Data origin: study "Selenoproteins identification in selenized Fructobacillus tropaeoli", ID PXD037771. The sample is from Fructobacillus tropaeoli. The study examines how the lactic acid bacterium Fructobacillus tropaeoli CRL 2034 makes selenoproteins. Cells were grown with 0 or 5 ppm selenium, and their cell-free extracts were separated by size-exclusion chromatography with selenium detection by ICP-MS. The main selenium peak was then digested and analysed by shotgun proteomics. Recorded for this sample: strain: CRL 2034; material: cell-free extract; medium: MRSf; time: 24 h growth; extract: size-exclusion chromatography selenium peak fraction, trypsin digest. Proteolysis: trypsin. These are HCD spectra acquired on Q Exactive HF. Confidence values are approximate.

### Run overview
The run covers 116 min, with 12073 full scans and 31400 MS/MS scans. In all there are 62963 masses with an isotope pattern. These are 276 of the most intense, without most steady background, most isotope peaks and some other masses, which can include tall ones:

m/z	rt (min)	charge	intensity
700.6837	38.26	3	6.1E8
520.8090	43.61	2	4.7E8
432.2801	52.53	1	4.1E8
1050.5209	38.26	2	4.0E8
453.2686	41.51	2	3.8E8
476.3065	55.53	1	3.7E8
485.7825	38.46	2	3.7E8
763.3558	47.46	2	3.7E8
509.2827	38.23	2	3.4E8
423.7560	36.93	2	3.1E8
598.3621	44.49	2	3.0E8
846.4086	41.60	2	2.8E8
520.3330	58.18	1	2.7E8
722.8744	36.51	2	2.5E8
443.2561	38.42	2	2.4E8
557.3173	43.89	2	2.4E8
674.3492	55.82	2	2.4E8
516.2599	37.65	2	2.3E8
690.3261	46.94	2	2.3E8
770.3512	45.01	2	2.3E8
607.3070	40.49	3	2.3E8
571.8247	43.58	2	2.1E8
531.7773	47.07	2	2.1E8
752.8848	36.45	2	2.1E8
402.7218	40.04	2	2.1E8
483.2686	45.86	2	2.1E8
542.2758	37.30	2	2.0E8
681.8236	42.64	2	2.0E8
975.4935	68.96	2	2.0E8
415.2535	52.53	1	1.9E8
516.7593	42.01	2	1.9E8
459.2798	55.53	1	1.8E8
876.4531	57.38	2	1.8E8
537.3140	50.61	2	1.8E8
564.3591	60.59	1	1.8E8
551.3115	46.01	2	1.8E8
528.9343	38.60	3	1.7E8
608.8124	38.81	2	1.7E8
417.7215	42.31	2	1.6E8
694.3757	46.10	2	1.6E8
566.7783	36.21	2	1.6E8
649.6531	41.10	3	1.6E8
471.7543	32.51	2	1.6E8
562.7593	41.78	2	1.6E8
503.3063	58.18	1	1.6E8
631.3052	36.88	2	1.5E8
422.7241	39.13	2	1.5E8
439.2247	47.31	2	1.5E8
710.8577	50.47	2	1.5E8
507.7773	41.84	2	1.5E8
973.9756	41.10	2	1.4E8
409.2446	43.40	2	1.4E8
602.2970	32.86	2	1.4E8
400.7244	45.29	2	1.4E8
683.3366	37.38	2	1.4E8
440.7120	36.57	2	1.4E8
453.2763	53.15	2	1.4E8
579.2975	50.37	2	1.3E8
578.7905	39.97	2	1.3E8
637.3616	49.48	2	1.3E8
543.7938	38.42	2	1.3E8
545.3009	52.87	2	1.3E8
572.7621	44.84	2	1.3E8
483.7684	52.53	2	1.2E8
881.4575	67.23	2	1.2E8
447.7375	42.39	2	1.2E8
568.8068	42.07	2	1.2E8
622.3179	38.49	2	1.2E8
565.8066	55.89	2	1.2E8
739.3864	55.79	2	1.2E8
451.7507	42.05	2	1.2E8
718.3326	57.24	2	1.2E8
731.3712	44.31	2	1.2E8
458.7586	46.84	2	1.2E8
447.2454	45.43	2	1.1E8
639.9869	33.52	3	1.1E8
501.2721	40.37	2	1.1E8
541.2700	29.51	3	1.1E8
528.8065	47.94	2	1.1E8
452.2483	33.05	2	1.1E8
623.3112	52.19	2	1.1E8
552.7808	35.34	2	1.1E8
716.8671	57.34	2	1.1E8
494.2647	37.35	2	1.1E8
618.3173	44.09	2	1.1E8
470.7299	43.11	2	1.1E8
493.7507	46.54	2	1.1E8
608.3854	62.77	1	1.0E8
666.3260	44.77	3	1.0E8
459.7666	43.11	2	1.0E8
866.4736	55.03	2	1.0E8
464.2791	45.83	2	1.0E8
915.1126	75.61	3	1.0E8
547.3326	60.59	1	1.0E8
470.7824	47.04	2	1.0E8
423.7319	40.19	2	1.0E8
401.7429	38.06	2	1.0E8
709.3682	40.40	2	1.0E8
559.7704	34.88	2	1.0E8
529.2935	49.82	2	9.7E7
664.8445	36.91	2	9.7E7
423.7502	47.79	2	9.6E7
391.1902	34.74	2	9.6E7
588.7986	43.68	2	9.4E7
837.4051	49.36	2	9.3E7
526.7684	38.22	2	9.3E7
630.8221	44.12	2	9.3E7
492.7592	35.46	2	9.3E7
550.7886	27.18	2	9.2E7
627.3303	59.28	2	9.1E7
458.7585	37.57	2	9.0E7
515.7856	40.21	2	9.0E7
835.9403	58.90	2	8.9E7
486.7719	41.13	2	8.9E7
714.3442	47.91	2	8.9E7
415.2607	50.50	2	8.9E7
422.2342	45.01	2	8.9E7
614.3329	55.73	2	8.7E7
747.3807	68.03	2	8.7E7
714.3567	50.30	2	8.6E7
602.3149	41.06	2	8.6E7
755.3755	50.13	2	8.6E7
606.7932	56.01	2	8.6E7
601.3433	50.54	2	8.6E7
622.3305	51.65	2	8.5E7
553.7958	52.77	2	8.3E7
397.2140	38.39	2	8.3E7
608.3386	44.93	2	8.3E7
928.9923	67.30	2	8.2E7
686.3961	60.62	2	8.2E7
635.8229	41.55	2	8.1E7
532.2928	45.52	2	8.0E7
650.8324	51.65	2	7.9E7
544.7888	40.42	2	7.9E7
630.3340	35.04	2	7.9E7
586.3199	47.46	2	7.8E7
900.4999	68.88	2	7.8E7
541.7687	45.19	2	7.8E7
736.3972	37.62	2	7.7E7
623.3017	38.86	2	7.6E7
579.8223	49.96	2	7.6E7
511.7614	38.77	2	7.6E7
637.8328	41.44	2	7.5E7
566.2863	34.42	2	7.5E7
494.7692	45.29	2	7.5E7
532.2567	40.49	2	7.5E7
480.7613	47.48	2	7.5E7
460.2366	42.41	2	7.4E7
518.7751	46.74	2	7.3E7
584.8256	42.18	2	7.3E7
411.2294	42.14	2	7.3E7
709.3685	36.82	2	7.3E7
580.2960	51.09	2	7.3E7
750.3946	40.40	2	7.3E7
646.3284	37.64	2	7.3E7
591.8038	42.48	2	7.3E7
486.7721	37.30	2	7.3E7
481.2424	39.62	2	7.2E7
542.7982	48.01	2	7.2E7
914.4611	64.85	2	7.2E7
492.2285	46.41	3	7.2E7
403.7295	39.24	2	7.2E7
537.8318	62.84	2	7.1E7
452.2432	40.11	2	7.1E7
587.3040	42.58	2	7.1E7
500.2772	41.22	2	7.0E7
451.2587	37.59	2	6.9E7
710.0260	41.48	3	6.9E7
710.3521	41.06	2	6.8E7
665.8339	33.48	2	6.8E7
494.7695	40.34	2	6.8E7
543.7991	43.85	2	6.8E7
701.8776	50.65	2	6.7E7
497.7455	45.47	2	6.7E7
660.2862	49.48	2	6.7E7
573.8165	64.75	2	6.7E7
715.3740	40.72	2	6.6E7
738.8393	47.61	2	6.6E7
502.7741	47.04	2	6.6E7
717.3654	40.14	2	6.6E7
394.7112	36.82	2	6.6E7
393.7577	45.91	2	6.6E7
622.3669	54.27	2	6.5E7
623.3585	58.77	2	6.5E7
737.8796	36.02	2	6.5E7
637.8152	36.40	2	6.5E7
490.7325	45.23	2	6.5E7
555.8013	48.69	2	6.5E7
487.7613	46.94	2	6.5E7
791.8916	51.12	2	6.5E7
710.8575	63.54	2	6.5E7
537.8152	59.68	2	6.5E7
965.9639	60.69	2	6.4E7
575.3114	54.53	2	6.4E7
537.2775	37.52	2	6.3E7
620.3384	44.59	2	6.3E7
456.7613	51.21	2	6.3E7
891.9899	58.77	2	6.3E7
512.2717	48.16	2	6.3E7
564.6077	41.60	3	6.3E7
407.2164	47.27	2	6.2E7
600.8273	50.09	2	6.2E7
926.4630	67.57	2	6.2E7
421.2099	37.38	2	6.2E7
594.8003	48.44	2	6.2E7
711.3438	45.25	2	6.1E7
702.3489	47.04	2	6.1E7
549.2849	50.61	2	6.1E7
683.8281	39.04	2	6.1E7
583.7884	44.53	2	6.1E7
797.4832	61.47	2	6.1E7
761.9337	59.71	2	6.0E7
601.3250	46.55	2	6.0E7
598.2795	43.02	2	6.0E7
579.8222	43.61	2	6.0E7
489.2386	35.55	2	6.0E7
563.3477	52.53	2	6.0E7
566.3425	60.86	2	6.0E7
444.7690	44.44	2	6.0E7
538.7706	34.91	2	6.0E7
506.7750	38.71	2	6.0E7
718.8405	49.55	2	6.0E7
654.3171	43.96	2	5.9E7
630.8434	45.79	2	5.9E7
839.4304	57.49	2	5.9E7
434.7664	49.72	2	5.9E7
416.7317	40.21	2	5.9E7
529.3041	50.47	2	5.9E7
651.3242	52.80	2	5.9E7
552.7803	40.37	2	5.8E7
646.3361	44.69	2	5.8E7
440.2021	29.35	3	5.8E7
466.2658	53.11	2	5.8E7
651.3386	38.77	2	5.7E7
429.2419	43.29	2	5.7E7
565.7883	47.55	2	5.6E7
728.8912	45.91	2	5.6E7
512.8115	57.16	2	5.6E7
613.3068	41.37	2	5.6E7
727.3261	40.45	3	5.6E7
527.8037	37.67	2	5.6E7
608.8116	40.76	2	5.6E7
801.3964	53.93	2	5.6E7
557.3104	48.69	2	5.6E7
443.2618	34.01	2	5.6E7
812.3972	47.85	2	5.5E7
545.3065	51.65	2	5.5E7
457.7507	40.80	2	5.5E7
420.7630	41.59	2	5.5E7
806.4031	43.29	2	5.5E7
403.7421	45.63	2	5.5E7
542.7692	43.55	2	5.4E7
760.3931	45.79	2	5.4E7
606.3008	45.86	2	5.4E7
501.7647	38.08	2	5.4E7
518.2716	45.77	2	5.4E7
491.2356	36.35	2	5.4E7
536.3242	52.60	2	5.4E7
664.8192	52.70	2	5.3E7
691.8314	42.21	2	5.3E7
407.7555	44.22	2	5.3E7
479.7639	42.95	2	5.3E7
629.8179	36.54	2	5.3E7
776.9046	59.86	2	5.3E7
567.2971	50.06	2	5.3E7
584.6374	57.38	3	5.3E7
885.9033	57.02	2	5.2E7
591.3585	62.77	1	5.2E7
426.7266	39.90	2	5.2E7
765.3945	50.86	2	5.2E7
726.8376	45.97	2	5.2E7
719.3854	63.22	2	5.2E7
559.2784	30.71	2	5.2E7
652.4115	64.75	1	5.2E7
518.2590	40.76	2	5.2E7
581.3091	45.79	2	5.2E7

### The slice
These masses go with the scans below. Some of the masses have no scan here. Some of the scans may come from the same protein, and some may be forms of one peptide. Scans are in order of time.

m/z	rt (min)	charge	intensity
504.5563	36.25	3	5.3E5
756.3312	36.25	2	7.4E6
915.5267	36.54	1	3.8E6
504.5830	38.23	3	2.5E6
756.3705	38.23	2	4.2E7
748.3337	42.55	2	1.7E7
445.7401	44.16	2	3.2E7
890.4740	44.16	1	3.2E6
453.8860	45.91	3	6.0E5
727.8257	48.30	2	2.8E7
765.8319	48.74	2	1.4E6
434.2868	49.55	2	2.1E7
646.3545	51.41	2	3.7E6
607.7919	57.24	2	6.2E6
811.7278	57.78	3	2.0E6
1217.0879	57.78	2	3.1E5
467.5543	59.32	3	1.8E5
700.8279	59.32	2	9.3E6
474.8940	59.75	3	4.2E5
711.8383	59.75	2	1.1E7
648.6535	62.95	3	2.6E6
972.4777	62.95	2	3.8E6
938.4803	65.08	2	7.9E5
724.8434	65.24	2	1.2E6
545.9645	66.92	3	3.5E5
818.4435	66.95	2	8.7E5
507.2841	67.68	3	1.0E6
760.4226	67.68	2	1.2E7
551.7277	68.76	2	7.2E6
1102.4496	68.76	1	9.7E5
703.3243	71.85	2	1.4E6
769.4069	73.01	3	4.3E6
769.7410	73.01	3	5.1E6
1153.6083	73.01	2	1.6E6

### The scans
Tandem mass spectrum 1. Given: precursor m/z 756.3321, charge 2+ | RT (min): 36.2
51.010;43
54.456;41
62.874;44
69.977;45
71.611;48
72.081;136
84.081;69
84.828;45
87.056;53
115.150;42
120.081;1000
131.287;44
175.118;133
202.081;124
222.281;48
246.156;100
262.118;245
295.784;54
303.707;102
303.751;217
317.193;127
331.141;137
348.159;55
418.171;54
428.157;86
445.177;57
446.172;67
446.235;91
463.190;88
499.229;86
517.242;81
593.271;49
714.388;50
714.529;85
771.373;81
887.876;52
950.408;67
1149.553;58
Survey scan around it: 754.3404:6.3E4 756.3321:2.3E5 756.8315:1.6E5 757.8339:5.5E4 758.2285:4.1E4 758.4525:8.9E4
Peptide matches:
- GGFNSVDGGQM[Oxidation]EAAR (0.99)
From: Glutamine-binding protein/glutamine transport system permease (FTRO_0060550, A0A3F3HFX7)
Ions assigned: {"immonium F": 120.081, "b3": 262.118, "immonium V": 72.081, "y1": 175.118, "y3": 317.193, "int NS": 202.081, "y2": 246.156, "y4": 446.235, "b5": 463.190, "y8-CH4SO": 771.373, "y9": 950.408, "a2": 87.056, "y5": 593.271}

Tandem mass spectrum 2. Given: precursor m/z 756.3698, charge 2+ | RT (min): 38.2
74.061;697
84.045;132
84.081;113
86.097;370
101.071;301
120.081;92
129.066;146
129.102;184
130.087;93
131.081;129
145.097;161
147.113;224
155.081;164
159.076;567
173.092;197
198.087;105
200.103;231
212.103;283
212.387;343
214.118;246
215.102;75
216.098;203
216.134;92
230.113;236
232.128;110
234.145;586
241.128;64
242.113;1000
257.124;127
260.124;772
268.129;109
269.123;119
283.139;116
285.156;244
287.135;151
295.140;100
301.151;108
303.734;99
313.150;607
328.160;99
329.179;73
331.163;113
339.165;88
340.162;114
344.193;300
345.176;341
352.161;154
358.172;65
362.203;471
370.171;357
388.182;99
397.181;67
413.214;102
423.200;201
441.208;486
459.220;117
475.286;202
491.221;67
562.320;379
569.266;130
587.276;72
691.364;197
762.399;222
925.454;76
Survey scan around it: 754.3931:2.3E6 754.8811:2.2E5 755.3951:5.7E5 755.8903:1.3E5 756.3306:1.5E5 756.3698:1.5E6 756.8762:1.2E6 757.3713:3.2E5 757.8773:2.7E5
Peptide matches:
- TGTAGAQYAESIQSK (0.99)
From: Glutamine-binding protein/glutamine transport system permease (FTRO_0060550, A0A3F3HFX7)
Ions assigned: {"b3-H2O": 242.113, "b3": 260.124, "a1": 74.061, "b4-H2O": 313.150, "y2": 234.145, "b2": 159.076, "b6-H2O": 441.208, "y3": 362.203, "y5": 562.320, "immonium L/I": 86.097, "b5-H2O": 370.171, "y3-NH3": 345.176, "immonium Q": 101.071, "y3-H2O": 344.193, "int GTA-H2O": 212.103, "int GTA": 230.113, "int AQ": 200.103, "y1": 147.113, "y7": 762.399, "int QS": 216.098, "y4": 475.286, "int TA": 173.092, "y6": 691.364, "y1-H2O": 129.102, "int TA-H2O": 155.081, "int TA-CO": 145.097, "int GTAG": 287.135, "int AG": 129.066, "immonium E-H2O": 84.045, "b7-H2O": 569.266, "a2": 131.081, "int GAQ": 257.124, "b6": 459.220, "immonium K-NH3": 84.081, "b4": 331.163, "a3": 232.128, "int TAGA": 301.151, "int QS-H2O": 198.087, "int AGAQ": 328.160, "b5": 388.182, "y1-NH3": 130.087, "y2-H2O": 216.134, "y8": 925.454, "int SIQ": 329.179, "b7": 587.276}

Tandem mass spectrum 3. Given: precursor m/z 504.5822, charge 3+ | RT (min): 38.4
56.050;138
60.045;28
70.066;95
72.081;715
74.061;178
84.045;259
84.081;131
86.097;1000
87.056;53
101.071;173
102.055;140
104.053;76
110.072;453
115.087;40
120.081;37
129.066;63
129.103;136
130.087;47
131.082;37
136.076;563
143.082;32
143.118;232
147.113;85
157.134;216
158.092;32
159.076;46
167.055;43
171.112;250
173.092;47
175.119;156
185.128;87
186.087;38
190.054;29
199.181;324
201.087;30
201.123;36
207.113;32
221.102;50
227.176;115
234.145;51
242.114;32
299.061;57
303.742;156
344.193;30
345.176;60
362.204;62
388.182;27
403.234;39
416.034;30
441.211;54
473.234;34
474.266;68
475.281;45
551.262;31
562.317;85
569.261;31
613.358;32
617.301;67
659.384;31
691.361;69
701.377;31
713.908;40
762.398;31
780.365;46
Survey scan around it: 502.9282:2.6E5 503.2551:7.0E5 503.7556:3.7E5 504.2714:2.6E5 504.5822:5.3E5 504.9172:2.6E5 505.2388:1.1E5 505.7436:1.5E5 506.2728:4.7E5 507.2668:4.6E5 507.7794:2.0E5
The same neutral mass as scan 2, at another charge and at about the same time. Recurring here: that scan's b2, b5, y1, y2, y3, y5, y6 and y7.
Peptide matches:
- TGTAGAQYAESIQSK (0.99)
From: Glutamine-binding protein/glutamine transport system permease (FTRO_0060550, A0A3F3HFX7)
Ions assigned: {"immonium L/I": 86.097, "immonium Y": 136.076, "immonium E-H2O": 84.045, "y1²⁺": 74.061, "immonium Q": 101.071, "immonium E": 102.055, "y1-H2O": 129.103, "immonium K-NH3": 84.081, "y5": 562.317, "y1": 147.113, "y6": 691.361, "y3": 362.204, "y3-NH3": 345.176, "b6-H2O": 441.211, "y2": 234.145, "y1-NH3": 130.087, "y3-NH3²⁺": 173.092, "b2": 159.076, "a2": 131.082, "b3-H2O": 242.114, "y7": 762.398, "b7-H2O": 569.261, "y3-H2O": 344.193, "immonium S": 60.045, "b5": 388.182}

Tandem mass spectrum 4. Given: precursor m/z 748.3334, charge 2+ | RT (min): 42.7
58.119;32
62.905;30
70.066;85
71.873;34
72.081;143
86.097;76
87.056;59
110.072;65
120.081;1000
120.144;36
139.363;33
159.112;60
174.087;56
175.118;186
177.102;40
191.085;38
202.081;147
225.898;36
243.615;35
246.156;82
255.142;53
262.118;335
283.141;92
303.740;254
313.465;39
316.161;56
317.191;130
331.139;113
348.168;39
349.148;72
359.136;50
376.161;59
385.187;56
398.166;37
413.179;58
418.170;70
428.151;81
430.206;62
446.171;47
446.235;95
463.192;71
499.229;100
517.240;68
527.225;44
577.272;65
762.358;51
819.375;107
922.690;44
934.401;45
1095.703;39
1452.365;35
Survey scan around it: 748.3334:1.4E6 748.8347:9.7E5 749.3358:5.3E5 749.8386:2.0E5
Against scan 1, this peptide measures about 16.00 Da lighter. Shared peaks include that scan's b3, b5, y1, y2, y3 and y4. Moved by the same mass: scan 1's y5 to 577.272, y9 to 934.401.
Peptide matches:
- GGFNSVDGGQMEAAR (0.99)
From: Glutamine-binding protein/glutamine transport system permease (FTRO_0060550, A0A3F3HFX7)
Ions assigned: {"immonium F": 120.081, "b3": 262.118, "y1": 175.118, "int NS": 202.081, "immonium V": 72.081, "y3": 317.191, "int FNS-H2O": 331.139, "y8": 819.375, "y4": 446.235, "y2": 246.156, "int FNS": 349.148, "b5": 463.192, "y10²⁺": 517.240, "y5": 577.272, "b4": 376.161, "a2": 87.056, "int NS-CO": 174.087, "y7": 762.358, "b4-NH3": 359.136, "b5-NH3": 446.171, "y9": 934.401, "a4": 348.168}

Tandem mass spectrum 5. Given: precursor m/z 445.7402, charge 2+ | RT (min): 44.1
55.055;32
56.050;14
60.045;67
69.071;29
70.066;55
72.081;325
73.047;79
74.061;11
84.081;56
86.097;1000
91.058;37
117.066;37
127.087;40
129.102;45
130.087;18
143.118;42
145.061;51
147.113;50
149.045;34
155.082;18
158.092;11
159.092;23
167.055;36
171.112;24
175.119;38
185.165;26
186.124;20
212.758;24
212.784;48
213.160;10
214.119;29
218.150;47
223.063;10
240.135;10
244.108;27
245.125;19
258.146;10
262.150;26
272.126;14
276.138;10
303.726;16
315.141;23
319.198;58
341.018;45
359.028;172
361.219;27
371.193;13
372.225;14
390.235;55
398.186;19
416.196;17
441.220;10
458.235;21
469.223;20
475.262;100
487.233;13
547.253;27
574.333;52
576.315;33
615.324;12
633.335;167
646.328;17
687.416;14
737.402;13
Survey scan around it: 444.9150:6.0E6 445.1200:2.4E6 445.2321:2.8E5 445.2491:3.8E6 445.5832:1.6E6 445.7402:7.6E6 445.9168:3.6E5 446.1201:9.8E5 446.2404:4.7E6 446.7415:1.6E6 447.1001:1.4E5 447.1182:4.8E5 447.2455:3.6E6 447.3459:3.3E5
Peptide matches:
- SGIGWATAK (0.99)
From: Glutamine-binding protein/glutamine transport system permease (FTRO_0060550, A0A3F3HFX7)
Ions assigned: {"immonium L/I": 86.097, "y6": 633.335, "a1": 60.045, "y3": 319.198, "immonium K-NH3": 84.081, "y4": 390.235, "b2": 145.061, "y1": 147.113, "y2": 218.150, "y1-H2O": 129.102, "int GI-CO": 143.118, "a2": 117.066, "y5": 576.315, "int GW": 244.108, "int GI": 171.112, "immonium W": 159.092, "y1-NH3": 130.087, "int GWAT": 416.196, "y4-H2O": 372.225, "y6-H2O": 615.324, "immonium T": 74.061, "b3": 258.146, "b3-H2O": 240.135}

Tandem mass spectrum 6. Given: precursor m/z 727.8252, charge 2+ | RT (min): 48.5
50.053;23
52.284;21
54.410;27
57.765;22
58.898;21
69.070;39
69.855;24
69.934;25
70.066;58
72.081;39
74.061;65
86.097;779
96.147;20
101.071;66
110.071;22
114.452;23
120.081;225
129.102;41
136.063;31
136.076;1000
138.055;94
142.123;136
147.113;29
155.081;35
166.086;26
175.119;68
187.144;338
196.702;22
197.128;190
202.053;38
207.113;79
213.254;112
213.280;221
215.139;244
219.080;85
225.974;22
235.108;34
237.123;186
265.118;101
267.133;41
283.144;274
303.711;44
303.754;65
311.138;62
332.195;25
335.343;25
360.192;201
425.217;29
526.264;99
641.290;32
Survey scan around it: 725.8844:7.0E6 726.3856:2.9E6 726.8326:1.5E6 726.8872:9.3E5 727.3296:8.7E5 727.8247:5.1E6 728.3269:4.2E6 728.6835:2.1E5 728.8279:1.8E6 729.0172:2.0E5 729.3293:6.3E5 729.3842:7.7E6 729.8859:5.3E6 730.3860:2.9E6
Peptide matches:
- ITYFSDSDTSYR (0.90)
From: Glutamine-binding protein/glutamine transport system permease (FTRO_0060550, A0A3F3HFX7)
Ions assigned: {"immonium Y": 136.076, "immonium L/I": 86.097, "a2": 187.144, "int YF-CO": 283.144, "b2": 215.139, "immonium F": 120.081, "b3-H2O": 360.192, "b2-H2O": 197.128, "int TY-CO": 237.123, "int TY": 265.118, "y4": 526.264, "int FS-CO": 207.113, "y1": 175.119, "immonium T": 74.061, "int YF": 311.138, "int FS": 235.108, "y5": 641.290, "y3": 425.217}

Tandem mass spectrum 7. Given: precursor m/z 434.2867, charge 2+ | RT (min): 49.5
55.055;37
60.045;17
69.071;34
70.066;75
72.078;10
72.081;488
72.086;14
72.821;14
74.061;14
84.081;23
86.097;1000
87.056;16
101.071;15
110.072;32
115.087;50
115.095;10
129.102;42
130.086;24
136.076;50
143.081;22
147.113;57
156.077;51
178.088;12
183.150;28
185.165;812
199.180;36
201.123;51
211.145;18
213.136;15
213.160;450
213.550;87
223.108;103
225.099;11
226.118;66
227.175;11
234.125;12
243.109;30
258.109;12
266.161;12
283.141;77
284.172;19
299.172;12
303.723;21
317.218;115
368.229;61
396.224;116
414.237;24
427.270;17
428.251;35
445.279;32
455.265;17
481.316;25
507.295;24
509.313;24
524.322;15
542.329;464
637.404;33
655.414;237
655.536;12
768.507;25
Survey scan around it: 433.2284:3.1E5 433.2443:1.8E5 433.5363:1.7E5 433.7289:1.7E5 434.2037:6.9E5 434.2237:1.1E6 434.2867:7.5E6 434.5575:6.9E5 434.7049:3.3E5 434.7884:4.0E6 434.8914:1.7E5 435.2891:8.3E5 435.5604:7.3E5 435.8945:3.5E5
Peptide matches:
- VIIPQGLK (0.99)
From: Glutamine-binding protein/glutamine transport system permease (FTRO_0060550, A0A3F3HFX7)
Ions assigned: {"immonium L/I": 86.097, "a2": 185.165, "immonium V": 72.081, "y5": 542.329, "b2": 213.160, "y6": 655.414, "int IPQG": 396.224, "y3": 317.218, "int PQG": 283.141, "immonium P": 70.066, "int PQ": 226.118, "y1": 147.113, "y1-H2O": 129.102, "int II-CO": 199.180, "y4-NH3": 428.251, "y4": 445.279, "int IP-CO": 183.150, "y1-NH3": 130.086, "immonium K-NH3": 84.081, "int IP": 211.145, "immonium Q": 101.071, "int QGL": 299.172, "int II": 227.175}

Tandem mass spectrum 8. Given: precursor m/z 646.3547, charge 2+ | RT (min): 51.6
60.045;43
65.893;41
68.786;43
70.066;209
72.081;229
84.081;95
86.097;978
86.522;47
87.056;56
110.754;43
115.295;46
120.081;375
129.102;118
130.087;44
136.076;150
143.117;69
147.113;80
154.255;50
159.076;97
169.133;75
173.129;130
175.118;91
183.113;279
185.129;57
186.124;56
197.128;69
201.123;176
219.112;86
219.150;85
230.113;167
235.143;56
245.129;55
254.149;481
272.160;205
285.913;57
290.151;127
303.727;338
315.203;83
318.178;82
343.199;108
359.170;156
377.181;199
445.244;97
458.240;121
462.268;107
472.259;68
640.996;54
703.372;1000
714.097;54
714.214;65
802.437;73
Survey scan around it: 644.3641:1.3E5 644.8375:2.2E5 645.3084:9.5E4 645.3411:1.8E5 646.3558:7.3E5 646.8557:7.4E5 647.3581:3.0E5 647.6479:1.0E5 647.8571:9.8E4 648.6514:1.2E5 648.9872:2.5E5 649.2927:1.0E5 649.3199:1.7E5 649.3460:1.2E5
Peptide matches:
- LSAAFVPVSSASR (0.99)
From: Amino acid ABC transporter periplasmic protein (glnH, A0A3F3H9I2)
Ions assigned: {"y7": 703.372, "immonium L/I": 86.097, "b3-H2O": 254.149, "immonium F": 120.081, "b2-H2O": 183.113, "immonium V": 72.081, "immonium P": 70.066, "b3": 272.160, "int SAAF": 377.181, "b2": 201.123, "int SAA": 230.113, "a2": 173.129, "int AAF": 290.151, "b4": 343.199, "int SA": 159.076, "y1": 175.118, "int AF": 219.112, "a4": 315.203, "int AFV": 318.178, "int VP-CO": 169.133, "y8": 802.437, "int VP": 197.128, "b5-H2O": 472.259, "y2-NH3": 245.129, "immonium S": 60.045}

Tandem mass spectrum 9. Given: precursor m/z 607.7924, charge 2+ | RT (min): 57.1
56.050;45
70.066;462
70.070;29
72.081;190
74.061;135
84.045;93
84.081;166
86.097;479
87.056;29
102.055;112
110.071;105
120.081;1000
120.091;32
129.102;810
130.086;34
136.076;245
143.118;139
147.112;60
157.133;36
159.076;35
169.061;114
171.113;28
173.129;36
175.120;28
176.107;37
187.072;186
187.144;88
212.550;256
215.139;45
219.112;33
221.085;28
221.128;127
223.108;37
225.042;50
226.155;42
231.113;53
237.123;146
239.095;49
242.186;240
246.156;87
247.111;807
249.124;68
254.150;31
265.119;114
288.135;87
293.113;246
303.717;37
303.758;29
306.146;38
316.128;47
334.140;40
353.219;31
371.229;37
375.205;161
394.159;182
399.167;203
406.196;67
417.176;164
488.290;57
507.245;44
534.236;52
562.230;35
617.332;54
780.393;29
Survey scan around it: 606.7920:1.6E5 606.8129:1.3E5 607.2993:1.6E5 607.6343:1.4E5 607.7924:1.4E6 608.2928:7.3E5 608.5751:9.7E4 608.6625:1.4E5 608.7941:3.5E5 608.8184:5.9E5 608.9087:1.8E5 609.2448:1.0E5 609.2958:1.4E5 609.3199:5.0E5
Peptide matches:
- EGFTYELKPM (0.99)
From: Glutamine-binding protein/glutamine transport system permease (FTRO_0060550, A0A3F3HFX7)
Ions assigned: {"immonium F": 120.081, "y2": 247.111, "immonium L/I": 86.097, "immonium P": 70.066, "int YE": 293.113, "immonium Y": 136.076, "int LK": 242.186, "b2": 187.072, "int TYE": 394.159, "immonium K-NH3": 84.081, "b4-H2O": 417.176, "y3": 375.205, "int TY-CO": 237.123, "immonium T": 74.061, "int FT-CO": 221.128, "int TY": 265.119, "b2-H2O": 169.061, "a1": 102.055, "immonium E-H2O": 84.045, "int FT": 249.124, "int YEL": 406.196, "y4": 488.290, "y5": 617.332, "int FT-H2O": 231.113, "b3-H2O": 316.128, "int TYEL": 507.245, "int KP": 226.155, "b3": 334.140, "a3": 306.146, "int ELK": 371.229, "a2": 159.076, "int ELK-H2O": 353.219, "y6": 780.393}

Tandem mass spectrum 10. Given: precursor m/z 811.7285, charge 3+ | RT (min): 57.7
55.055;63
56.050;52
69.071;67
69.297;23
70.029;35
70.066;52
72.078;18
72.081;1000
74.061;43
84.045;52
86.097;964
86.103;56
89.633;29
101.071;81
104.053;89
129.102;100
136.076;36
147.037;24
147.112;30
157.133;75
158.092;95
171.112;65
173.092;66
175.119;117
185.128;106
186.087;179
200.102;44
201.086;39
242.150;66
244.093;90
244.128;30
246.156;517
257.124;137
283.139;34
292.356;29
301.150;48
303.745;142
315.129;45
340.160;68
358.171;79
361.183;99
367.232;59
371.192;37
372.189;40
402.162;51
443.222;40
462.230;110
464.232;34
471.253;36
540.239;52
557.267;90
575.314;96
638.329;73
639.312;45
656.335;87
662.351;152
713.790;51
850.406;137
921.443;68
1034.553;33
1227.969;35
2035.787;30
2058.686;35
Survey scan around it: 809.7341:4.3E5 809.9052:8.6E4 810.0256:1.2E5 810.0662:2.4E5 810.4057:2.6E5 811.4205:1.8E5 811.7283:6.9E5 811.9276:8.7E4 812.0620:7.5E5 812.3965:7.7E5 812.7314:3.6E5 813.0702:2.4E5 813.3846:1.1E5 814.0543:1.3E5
Peptide matches:
- NAATQAVASDQADGVIAGMSITDAR (0.99)
From: Glutamine-binding protein/glutamine transport system permease (FTRO_0060550, A0A3F3HFX7)
Ions assigned: {"immonium V": 72.081, "immonium L/I": 86.097, "y2": 246.156, "b2": 186.087, "y6": 662.351, "y8": 850.406, "b3": 257.124, "y1": 175.119, "y4": 462.230, "int IA": 185.128, "y3": 361.183, "y5": 575.314, "a2": 158.092, "b6": 557.267, "int DQ": 244.093, "immonium M": 104.053, "b7": 656.335, "immonium Q": 101.071, "b4": 358.171, "int IA-CO": 157.133, "b7-H2O": 638.329, "y9": 921.443, "b4-H2O": 340.160, "int AT": 173.092, "int AVA": 242.150, "int AV": 171.112, "immonium Q-NH3": 84.045, "b6-NH3": 540.239, "int ASDQ": 402.162, "int ATQ": 301.150, "b7-NH3": 639.312, "int DQA": 315.129, "int QA": 200.102, "immonium T": 74.061, "int AATQ": 372.189, "int ATQ-H2O": 283.139, "int AAT": 244.128}

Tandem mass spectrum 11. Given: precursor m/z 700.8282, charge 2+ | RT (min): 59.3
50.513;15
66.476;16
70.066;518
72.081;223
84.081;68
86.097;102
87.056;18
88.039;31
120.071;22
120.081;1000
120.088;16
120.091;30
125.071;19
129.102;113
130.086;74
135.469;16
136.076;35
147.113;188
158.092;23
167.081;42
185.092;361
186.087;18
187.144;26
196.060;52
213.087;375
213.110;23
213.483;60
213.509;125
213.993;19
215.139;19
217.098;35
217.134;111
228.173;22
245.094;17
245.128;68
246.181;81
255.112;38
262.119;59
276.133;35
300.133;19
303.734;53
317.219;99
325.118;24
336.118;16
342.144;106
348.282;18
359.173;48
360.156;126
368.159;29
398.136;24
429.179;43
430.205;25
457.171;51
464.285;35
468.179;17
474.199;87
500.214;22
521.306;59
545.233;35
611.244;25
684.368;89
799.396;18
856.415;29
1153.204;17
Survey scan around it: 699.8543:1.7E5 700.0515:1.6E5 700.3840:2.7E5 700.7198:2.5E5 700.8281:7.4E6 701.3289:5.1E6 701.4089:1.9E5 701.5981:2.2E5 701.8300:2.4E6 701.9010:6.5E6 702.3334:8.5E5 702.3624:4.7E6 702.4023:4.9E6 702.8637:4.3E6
Peptide matches:
- DPFNAGDYGFAVK (0.99)
From: Glutamine-binding protein/glutamine transport system permease (FTRO_0060550, A0A3F3HFX7)
Ions assigned: {"immonium F": 120.081, "immonium P": 70.066, "b2": 213.087, "a2": 185.092, "immonium V": 72.081, "y1": 147.113, "b3": 360.156, "y1-H2O": 129.102, "int PF-CO": 217.134, "b3-H2O": 342.144, "y3": 317.219, "y6": 684.368, "b4": 474.199, "y2": 246.181, "y1-NH3": 130.086, "int PF": 245.128, "immonium K-NH3": 84.081, "int FN": 262.119, "y5": 521.306, "b4-NH3": 457.171, "int PFN": 359.173, "b5": 545.233, "y4": 464.285, "immonium Y": 136.076, "int GFA": 276.133, "a1": 88.039, "y8": 856.415, "int YGF": 368.159, "int PFNA": 430.205, "int NA-CO": 158.092, "int NA": 186.087, "immonium N": 87.056, "y7": 799.396, "int GDY": 336.118}

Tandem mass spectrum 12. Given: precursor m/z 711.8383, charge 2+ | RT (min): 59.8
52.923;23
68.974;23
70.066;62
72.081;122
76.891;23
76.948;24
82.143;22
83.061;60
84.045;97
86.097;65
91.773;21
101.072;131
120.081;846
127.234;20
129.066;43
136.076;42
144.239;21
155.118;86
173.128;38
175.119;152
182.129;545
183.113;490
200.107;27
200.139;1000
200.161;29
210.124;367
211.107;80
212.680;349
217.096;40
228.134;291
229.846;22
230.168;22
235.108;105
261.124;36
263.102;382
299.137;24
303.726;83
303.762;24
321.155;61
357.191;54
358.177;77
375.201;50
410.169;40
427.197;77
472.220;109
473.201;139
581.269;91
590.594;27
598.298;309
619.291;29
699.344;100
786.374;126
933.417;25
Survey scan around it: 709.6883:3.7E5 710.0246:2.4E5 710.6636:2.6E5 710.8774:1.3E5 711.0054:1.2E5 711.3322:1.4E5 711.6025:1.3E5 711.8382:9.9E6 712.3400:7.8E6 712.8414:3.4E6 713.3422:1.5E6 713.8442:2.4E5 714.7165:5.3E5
Peptide matches:
- QVFDFSTPYYR (0.99)
From: Glutamine-binding protein/glutamine transport system permease (FTRO_0060550, A0A3F3HFX7)
Ions assigned: {"a2": 200.139, "immonium F": 120.081, "int FD": 263.102, "b2-H2O": 210.124, "y4": 598.298, "b2": 228.134, "y1": 175.119, "b4-NH3": 473.201, "a1": 101.072, "y6": 786.374, "immonium V": 72.081, "b4-H2O": 472.220, "int FS": 235.108, "y5": 699.344, "immonium Q-NH3": 84.045, "y4-NH3": 581.269, "b2-NH3": 211.107, "b3-NH3": 358.177, "immonium P": 70.066, "y2-NH3": 321.155, "b3-H2O": 357.191, "b3": 375.201, "immonium Y": 136.076, "int FDF": 410.169, "int FS-H2O": 217.096, "int PY": 261.124, "b5-H2O": 619.291}

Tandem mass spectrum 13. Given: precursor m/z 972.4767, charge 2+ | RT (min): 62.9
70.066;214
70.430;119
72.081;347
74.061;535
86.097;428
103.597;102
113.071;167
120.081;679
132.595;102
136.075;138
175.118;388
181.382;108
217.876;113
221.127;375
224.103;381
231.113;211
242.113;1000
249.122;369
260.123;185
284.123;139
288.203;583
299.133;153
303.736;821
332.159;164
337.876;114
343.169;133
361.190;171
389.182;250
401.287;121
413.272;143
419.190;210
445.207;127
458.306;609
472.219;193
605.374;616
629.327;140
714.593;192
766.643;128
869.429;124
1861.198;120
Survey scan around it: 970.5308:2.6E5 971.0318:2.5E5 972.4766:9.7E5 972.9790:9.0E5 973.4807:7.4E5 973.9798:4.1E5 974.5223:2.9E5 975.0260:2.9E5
Peptide matches:
- ASTFTGSASDNNSVFGILR (0.90)
From: Glutamine-binding protein/glutamine transport system permease (FTRO_0060550, A0A3F3HFX7)
Ions assigned: {"b3-H2O": 242.113, "immonium F": 120.081, "y5": 605.374, "y4": 458.306, "y2": 288.203, "immonium T": 74.061, "immonium L/I": 86.097, "y1": 175.118, "int TF-CO": 221.127, "int TF": 249.122, "immonium V": 72.081, "b4-H2O": 389.182, "int TF-H2O": 231.113, "b3": 260.123, "y3": 401.287}

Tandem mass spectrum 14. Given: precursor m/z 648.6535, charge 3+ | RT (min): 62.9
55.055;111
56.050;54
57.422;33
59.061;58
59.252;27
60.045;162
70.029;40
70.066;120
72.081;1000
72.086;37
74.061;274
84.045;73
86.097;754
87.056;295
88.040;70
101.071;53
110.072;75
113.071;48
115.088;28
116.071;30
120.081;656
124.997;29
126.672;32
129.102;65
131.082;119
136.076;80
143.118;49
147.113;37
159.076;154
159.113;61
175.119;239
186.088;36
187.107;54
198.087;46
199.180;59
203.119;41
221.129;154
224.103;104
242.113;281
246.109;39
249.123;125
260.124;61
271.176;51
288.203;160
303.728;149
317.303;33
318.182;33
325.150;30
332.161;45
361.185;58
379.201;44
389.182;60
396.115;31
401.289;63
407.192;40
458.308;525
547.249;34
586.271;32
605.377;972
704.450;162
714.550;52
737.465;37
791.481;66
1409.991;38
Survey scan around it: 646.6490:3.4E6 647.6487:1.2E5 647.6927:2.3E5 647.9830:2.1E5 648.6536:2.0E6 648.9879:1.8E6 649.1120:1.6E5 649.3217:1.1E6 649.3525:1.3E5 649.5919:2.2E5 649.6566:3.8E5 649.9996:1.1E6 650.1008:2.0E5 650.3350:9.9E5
Same neutral mass as scan 13, at another charge and at about the same time. Recurring here: scan 13's b3, y1, y2, y3, y4 and y5.
Peptide matches:
- ASTFTGSASDNNSVFGILR (0.99)
From: Glutamine-binding protein/glutamine transport system permease (FTRO_0060550, A0A3F3HFX7)
Ions assigned: {"immonium V": 72.081, "y5": 605.377, "immonium L/I": 86.097, "immonium F": 120.081, "y4": 458.308, "immonium N": 87.056, "b3-H2O": 242.113, "immonium T": 74.061, "y1": 175.119, "immonium S": 60.045, "y6": 704.450, "y2": 288.203, "b2": 159.076, "int TF-CO": 221.129, "int TF": 249.123, "a2": 131.082, "immonium D": 88.040, "y7": 791.481, "y3": 401.289, "int SV-CO": 159.113, "b3": 260.124, "b4-H2O": 389.182, "int SV": 187.107, "y2-NH3": 271.176, "a4": 379.201, "b4": 407.192, "int TGS": 246.109, "b6-H2O": 547.249, "int FGI": 318.182}

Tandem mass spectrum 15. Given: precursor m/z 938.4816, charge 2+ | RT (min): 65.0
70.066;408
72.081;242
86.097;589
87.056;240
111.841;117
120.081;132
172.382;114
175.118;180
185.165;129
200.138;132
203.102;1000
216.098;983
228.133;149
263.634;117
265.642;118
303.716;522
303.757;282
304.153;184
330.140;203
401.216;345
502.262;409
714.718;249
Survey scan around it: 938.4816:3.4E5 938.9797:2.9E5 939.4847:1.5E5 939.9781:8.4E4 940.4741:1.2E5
Peptide matches:
- NTNIDGLISTMTITPER (0.90)
From: Amino acid ABC transporter periplasmic protein (glnH, A0A3F3H9I2)
Ions assigned: {"b2": 216.098, "immonium L/I": 86.097, "y4": 502.262, "immonium P": 70.066, "y3": 401.216, "a1": 87.056, "b3": 330.140, "y1": 175.118, "int NI": 228.133, "int NI-CO": 200.138}

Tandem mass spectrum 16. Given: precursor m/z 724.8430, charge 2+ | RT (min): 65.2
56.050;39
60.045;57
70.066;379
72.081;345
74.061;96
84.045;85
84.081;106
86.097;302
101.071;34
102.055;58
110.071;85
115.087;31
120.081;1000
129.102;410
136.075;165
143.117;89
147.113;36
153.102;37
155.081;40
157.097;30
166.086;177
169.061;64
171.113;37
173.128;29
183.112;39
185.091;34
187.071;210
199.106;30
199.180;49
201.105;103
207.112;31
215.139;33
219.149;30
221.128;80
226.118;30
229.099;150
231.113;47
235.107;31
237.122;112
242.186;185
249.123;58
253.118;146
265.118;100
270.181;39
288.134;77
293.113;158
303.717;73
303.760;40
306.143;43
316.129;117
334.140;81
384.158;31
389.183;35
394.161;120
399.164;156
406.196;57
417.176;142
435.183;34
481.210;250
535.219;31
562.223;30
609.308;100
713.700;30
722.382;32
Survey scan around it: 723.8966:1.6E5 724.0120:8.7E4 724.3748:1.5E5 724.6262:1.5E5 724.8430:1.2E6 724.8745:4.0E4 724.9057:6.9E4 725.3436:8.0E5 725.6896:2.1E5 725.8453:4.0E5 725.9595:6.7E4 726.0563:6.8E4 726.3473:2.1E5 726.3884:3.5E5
Against scan 9, this peptide measures about 234.10 Da heavier. Shared peaks include that scan's b2 and b3. Shifted by that mass: scan 9's y2 to 481.210 (y4 here), y3 to 609.308 (y5 here), y4 to 722.382 (y6 here).
Peptide matches:
- EGFTYELKPMSF (0.99)
From: Glutamine-binding protein/glutamine transport system permease (FTRO_0060550, A0A3F3HFX7)
Ions assigned: {"immonium F": 120.081, "immonium P": 70.066, "immonium L/I": 86.097, "y4": 481.210, "b2": 187.071, "int LK": 242.186, "y1": 166.086, "immonium Y": 136.075, "int YE": 293.113, "int PM": 229.099, "y2": 253.118, "b4-H2O": 417.176, "int TYE": 394.161, "b3-H2O": 316.129, "int TY-CO": 237.122, "immonium K-NH3": 84.081, "int PM-CO": 201.105, "y5": 609.308, "int TY": 265.118, "immonium T": 74.061, "immonium E-H2O": 84.045, "b3": 334.140, "int FT-CO": 221.128, "b2-H2O": 169.061, "a1": 102.055, "int FT": 249.123, "int YEL": 406.196, "immonium S": 60.045, "int FT-H2O": 231.113, "a3": 306.143, "b4": 435.183, "y6": 722.382, "y2-H2O": 235.107, "y3": 384.158}

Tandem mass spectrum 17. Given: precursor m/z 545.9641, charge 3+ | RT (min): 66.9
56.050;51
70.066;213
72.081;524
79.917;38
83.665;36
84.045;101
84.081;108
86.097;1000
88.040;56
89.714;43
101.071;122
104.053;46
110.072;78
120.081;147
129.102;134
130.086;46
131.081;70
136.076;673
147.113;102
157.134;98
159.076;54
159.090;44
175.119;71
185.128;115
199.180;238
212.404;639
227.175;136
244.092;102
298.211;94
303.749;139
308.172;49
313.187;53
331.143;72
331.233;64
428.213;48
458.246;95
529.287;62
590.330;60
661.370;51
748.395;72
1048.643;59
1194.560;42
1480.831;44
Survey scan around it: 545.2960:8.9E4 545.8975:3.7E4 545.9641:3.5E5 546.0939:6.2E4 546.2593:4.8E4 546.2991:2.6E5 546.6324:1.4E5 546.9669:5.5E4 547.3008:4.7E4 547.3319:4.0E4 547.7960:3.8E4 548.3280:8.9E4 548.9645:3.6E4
Peptide matches:
- IIALQDYASAMQALK (0.99)
From: Amino acid ABC transporter periplasmic protein (glnH, A0A3F3H9I2)
Ions assigned: {"immonium L/I": 86.097, "immonium Y": 136.076, "a2": 199.180, "b2": 227.175, "y1-H2O": 129.102, "immonium Q": 101.071, "int IA": 185.128, "immonium K-NH3": 84.081, "y1": 147.113, "int QD": 244.092, "immonium Q-NH3": 84.045, "int IA-CO": 157.134, "b3": 298.211, "int AMQ": 331.143, "y7": 748.395, "int AS-CO": 131.081, "y3": 331.233, "y5": 590.330, "immonium D": 88.040, "int AS": 159.076, "int ALQ": 313.187, "y6": 661.370, "int ALQD": 428.213, "y1-NH3": 130.086, "immonium M": 104.053}

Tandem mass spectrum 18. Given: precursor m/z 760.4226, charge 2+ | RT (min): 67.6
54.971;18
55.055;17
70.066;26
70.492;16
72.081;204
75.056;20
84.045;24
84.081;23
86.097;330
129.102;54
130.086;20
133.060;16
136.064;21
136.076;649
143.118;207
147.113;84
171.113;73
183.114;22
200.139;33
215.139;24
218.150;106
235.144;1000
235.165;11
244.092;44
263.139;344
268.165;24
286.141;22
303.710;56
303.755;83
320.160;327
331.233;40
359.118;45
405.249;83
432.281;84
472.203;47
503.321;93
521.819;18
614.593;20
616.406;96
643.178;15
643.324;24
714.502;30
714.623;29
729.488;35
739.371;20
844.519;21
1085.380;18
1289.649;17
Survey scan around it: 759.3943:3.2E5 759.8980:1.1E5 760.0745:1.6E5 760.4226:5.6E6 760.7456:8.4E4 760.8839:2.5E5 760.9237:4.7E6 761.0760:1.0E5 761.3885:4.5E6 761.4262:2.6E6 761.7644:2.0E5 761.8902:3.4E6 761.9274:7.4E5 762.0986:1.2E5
Peptide matches:
- YVGIDQDILATIAK (0.99)
From: Glutamine-binding protein/glutamine transport system permease (FTRO_0060550, A0A3F3HFX7)
Ions assigned: {"a2": 235.144, "immonium Y": 136.076, "b2": 263.139, "immonium L/I": 86.097, "b3": 320.160, "int GI-CO": 143.118, "immonium V": 72.081, "y2": 218.150, "y6": 616.406, "y5": 503.321, "y4": 432.281, "y1": 147.113, "int GI": 171.113, "y1-H2O": 129.102, "int IDQD": 472.203, "int DQD": 359.118, "int DQ": 244.092, "y3": 331.233, "y7": 729.488, "y2-H2O": 200.139, "immonium Q-NH3": 84.045, "int TI": 215.139, "immonium K-NH3": 84.081, "int GID": 286.141, "y8": 844.519, "y1-NH3": 130.086}

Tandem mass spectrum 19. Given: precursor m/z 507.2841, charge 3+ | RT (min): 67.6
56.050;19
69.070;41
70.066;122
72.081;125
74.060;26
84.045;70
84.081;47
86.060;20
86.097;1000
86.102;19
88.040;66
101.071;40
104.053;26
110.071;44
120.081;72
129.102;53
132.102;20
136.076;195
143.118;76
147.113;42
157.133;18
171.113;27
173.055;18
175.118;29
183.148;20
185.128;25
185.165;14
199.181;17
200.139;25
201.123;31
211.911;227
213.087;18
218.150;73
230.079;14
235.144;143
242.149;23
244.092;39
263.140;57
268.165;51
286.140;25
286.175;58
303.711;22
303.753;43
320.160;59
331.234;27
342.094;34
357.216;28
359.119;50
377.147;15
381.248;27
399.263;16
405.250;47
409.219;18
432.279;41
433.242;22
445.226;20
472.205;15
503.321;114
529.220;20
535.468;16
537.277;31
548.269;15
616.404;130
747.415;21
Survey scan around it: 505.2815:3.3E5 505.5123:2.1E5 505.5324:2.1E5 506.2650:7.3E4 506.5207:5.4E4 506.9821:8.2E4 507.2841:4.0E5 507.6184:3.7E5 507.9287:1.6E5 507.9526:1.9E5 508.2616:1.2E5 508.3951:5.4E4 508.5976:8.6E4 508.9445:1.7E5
Same neutral mass as scan 18, at another charge and at about the same time. The peaks in common include that scan's b2, b3, y1, y2, y3, y4, y5 and y6.
Peptide matches:
- YVGIDQDILATIAK (0.99)
From: Glutamine-binding protein/glutamine transport system permease (FTRO_0060550, A0A3F3HFX7)
Ions assigned: {"immonium L/I": 86.097, "immonium Y": 136.076, "a2": 235.144, "y6": 616.404, "immonium V": 72.081, "y5": 503.321, "int GI-CO": 143.118, "y2": 218.150, "immonium Q-NH3": 84.045, "immonium D": 88.040, "b3": 320.160, "int LAT": 286.175, "b2": 263.140, "y1-H2O": 129.102, "int LAT-H2O": 268.165, "int DQD": 359.119, "immonium K-NH3": 84.081, "a4": 405.250, "y1": 147.113, "y4": 432.279, "immonium Q": 101.071, "int DQ": 244.092, "y2-NH3": 201.123, "int ATIA": 357.216, "y3": 331.234, "int GI": 171.113, "y1²⁺": 74.060, "int GID": 286.140, "int LA": 185.128, "y2-H2O": 200.139, "b4": 433.242, "int LA-CO": 157.133, "int ILAT": 399.263, "int IDQD": 472.205, "b5": 548.269}

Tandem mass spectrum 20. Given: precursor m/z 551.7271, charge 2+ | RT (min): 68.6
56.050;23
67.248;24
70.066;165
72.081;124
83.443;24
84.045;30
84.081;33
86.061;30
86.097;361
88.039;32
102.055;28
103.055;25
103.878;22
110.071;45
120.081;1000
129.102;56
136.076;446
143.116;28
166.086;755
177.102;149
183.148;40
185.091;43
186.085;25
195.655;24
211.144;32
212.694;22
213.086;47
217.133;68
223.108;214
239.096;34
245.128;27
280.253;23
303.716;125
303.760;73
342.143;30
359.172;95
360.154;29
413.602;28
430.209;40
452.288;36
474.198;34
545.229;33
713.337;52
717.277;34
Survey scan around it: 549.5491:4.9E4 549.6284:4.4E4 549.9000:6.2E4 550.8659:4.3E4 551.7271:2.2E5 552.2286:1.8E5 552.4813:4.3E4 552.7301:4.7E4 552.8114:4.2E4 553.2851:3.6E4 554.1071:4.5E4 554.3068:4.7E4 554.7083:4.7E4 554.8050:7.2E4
Relative to scan 11, this peptide measures about 298.20 Da lighter. Shared peaks include that scan's b2, b3, b4 and b5. Shifted by that mass: that scan's y4 to 166.086 (y1 here), y5 to 223.108 (y2 here).
Peptide matches:
- DPFNAGDYGF (0.99)
From: Glutamine-binding protein/glutamine transport system permease (FTRO_0060550, A0A3F3HFX7)
Ions assigned: {"immonium F": 120.081, "y1": 166.086, "immonium Y": 136.076, "y2": 223.108, "immonium P": 70.066, "int PFN": 359.172, "int PF-CO": 217.133, "b2": 213.086, "a2": 185.091, "int PFNA": 430.209, "b7": 717.277, "b4": 474.198, "b5": 545.229, "a1": 88.039, "b3-H2O": 342.143, "b3": 360.154, "int PF": 245.128}

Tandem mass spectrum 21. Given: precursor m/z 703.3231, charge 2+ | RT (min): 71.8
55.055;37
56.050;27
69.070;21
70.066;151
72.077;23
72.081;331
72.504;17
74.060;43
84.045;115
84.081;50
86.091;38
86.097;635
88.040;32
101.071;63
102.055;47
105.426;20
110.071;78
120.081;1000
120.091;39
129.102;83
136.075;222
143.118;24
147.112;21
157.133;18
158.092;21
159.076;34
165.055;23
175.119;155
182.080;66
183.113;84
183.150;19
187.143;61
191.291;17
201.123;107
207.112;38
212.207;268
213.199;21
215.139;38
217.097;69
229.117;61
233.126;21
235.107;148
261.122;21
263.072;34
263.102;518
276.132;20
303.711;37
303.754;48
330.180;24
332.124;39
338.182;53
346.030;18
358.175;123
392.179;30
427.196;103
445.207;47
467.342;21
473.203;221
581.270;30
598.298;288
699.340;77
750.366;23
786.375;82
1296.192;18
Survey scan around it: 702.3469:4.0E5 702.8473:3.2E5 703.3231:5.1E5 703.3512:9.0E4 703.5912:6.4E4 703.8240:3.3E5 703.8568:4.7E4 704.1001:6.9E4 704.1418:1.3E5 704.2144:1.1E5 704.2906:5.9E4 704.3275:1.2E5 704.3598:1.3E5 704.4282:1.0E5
Compared with scan 12, the neutral mass is about 17.03 Da lighter. The peaks in common include that scan's y1, y4, y5 and y6. Shifted by that mass: scan 12's b3 to 358.175.
Peptide matches:
- [Gln->pyro-Glu]-QVFDFSTPYYR (0.99)
From: Glutamine-binding protein/glutamine transport system permease (FTRO_0060550, A0A3F3HFX7)
Ions assigned: {"immonium F": 120.081, "int FD": 263.102, "immonium V": 72.081, "y4": 598.298, "immonium Y": 136.075, "b4": 473.203, "y1": 175.119, "immonium P": 70.066, "int FS": 235.107, "b3": 358.175, "a1": 84.045, "a2": 183.113, "y6": 786.375, "y5": 699.340, "int FS-H2O": 217.097, "immonium Q": 101.071, "y2": 338.182, "a4": 445.207, "immonium T": 74.060, "int FS-CO": 207.112, "immonium D": 88.040, "y4-NH3": 581.270, "a3": 330.180, "y1-NH3": 158.092, "int PY-CO": 233.126, "int PY": 261.122}

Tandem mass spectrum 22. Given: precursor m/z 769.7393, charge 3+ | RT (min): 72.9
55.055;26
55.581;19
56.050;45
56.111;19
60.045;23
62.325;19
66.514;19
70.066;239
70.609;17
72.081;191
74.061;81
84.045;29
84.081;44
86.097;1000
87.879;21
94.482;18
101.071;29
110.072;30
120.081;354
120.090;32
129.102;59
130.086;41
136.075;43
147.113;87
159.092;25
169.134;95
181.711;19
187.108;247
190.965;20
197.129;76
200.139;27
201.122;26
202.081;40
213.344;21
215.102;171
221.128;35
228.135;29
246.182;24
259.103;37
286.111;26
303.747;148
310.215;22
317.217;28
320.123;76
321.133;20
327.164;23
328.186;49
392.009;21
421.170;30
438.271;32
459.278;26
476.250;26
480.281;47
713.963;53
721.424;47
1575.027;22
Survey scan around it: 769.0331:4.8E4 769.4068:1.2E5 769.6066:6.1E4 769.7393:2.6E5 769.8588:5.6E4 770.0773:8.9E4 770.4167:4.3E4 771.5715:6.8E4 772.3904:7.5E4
Peptide matches:
- DVINGNTAATFGDLPVLQYAVK picked at isotope +1 (0.85)
- something unlisted (0.15)
From: Glutamine-binding protein/glutamine transport system permease (FTRO_0060550, A0A3F3HFX7)
Ions assigned: {"immonium L/I": 86.097, "immonium F": 120.081, "a2": 187.108, "immonium P": 70.066, "immonium V": 72.081, "b2": 215.102, "int PV-CO": 169.134, "y1": 147.113, "y1²⁺": 74.061, "int FGD": 320.123, "int PV": 197.129, "y1-H2O": 129.102, "b3": 328.186, "y6": 721.424, "y4": 480.281, "immonium K-NH3": 84.081, "immonium Y": 136.075, "y1-NH3": 130.086, "int PVLQ": 438.271, "int TFGD": 421.170, "immonium Q-NH3": 84.045, "int IN": 228.135, "immonium Q": 101.071, "y3": 317.217, "int IN-CO": 200.139, "y8²⁺": 459.278, "int LQYA": 476.250, "y2": 246.182, "int LPV": 310.215}

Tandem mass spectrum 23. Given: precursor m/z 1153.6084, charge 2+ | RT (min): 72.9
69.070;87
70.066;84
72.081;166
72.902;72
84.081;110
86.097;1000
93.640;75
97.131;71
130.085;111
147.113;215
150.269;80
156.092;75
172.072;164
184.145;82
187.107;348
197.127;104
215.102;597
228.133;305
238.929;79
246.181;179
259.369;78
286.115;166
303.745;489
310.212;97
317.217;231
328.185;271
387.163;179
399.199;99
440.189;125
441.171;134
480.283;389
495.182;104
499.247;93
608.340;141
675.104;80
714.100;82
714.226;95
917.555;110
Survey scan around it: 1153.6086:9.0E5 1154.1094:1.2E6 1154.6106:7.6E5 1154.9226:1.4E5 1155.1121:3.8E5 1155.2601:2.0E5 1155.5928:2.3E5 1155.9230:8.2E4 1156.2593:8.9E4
Peptide matches:
- DVINGNTAATFGDLPVLQYAVK (0.90)
From: Glutamine-binding protein/glutamine transport system permease (FTRO_0060550, A0A3F3HFX7)
Ions assigned: {"immonium L/I": 86.097, "b2": 215.102, "y4": 480.283, "a2": 187.107, "int IN": 228.133, "b3": 328.185, "y3": 317.217, "y1": 147.113, "y2": 246.181, "int NGNT": 387.163, "int NGN": 286.115, "immonium V": 72.081, "int NG": 172.072, "y5": 608.340, "y1-NH3": 130.085, "y8": 917.555, "immonium K-NH3": 84.081, "int PV": 197.127, "int INGN": 399.199, "int LPV": 310.212, "b5": 499.247, "immonium P": 70.066}

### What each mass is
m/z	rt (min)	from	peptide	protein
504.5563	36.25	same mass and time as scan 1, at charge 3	GGFNSVDGGQM[Oxidation]EAAR	Glutamine-binding protein/glutamine transport system permease (A0A3F3HFX7)
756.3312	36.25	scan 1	GGFNSVDGGQM[Oxidation]EAAR	Glutamine-binding protein/glutamine transport system permease (A0A3F3HFX7)
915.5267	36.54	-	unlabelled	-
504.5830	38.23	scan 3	TGTAGAQYAESIQSK	Glutamine-binding protein/glutamine transport system permease (A0A3F3HFX7)
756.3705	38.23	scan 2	TGTAGAQYAESIQSK	Glutamine-binding protein/glutamine transport system permease (A0A3F3HFX7)
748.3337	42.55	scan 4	GGFNSVDGGQMEAAR	Glutamine-binding protein/glutamine transport system permease (A0A3F3HFX7)
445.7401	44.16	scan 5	SGIGWATAK	Glutamine-binding protein/glutamine transport system permease (A0A3F3HFX7)
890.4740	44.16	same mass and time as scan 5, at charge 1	SGIGWATAK	Glutamine-binding protein/glutamine transport system permease (A0A3F3HFX7)
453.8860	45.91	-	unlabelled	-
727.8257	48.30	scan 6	ITYFSDSDTSYR	Glutamine-binding protein/glutamine transport system permease (A0A3F3HFX7)
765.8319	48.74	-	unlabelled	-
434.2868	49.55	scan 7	VIIPQGLK	Glutamine-binding protein/glutamine transport system permease (A0A3F3HFX7)
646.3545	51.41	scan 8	LSAAFVPVSSASR	glnH
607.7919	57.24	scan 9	EGFTYELKPM	Glutamine-binding protein/glutamine transport system permease (A0A3F3HFX7)
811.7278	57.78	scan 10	NAATQAVASDQADGVIAGMSITDAR	Glutamine-binding protein/glutamine transport system permease (A0A3F3HFX7)
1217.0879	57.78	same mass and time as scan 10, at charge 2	NAATQAVASDQADGVIAGMSITDAR	Glutamine-binding protein/glutamine transport system permease (A0A3F3HFX7)
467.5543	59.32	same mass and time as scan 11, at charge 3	DPFNAGDYGFAVK	Glutamine-binding protein/glutamine transport system permease (A0A3F3HFX7)
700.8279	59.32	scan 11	DPFNAGDYGFAVK	Glutamine-binding protein/glutamine transport system permease (A0A3F3HFX7)
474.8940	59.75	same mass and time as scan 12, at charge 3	QVFDFSTPYYR	Glutamine-binding protein/glutamine transport system permease (A0A3F3HFX7)
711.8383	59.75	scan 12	QVFDFSTPYYR	Glutamine-binding protein/glutamine transport system permease (A0A3F3HFX7)
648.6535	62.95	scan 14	ASTFTGSASDNNSVFGILR	Glutamine-binding protein/glutamine transport system permease (A0A3F3HFX7)
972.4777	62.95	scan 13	ASTFTGSASDNNSVFGILR	Glutamine-binding protein/glutamine transport system permease (A0A3F3HFX7)
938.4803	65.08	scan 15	NTNIDGLISTMTITPER	glnH
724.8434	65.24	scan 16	EGFTYELKPMSF	Glutamine-binding protein/glutamine transport system permease (A0A3F3HFX7)
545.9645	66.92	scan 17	IIALQDYASAMQALK	glnH
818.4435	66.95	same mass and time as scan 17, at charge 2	IIALQDYASAMQALK	glnH
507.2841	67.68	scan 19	YVGIDQDILATIAK	Glutamine-binding protein/glutamine transport system permease (A0A3F3HFX7)
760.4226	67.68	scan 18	YVGIDQDILATIAK	Glutamine-binding protein/glutamine transport system permease (A0A3F3HFX7)
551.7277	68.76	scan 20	DPFNAGDYGF	Glutamine-binding protein/glutamine transport system permease (A0A3F3HFX7)
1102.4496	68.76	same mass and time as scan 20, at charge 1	DPFNAGDYGF	Glutamine-binding protein/glutamine transport system permease (A0A3F3HFX7)
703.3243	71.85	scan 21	[Gln->pyro-Glu]-QVFDFSTPYYR	Glutamine-binding protein/glutamine transport system permease (A0A3F3HFX7)
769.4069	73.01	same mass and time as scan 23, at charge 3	DVINGNTAATFGDLPVLQYAVK	Glutamine-binding protein/glutamine transport system permease (A0A3F3HFX7)
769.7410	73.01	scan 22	DVINGNTAATFGDLPVLQYAVK picked at isotope +1	Glutamine-binding protein/glutamine transport system permease (A0A3F3HFX7)
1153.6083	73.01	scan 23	DVINGNTAATFGDLPVLQYAVK	Glutamine-binding protein/glutamine transport system permease (A0A3F3HFX7)

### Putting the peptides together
- Scans 1, 2, 3, 4, 5, 6, 7, 9, 10, 11, 12, 13, 14, 16, 18, 19, 20, 21, 22 and 23: 14 peptides of Glutamine-binding protein/glutamine transport system permease (FTRO_0060550, A0A3F3HFX7). These scans cover residues 53-66, 68-104, 106-125, 144-158, 163-196, 208-220, 256-274, 375-389 and 402-409 of its 482 residues.
- Scans 8, 15 and 17: 3 peptides of Amino acid ABC transporter periplasmic protein (glnH, A0A3F3H9I2). These scans cover residues 95-107, 113-129 and 188-202 of its 289 residues.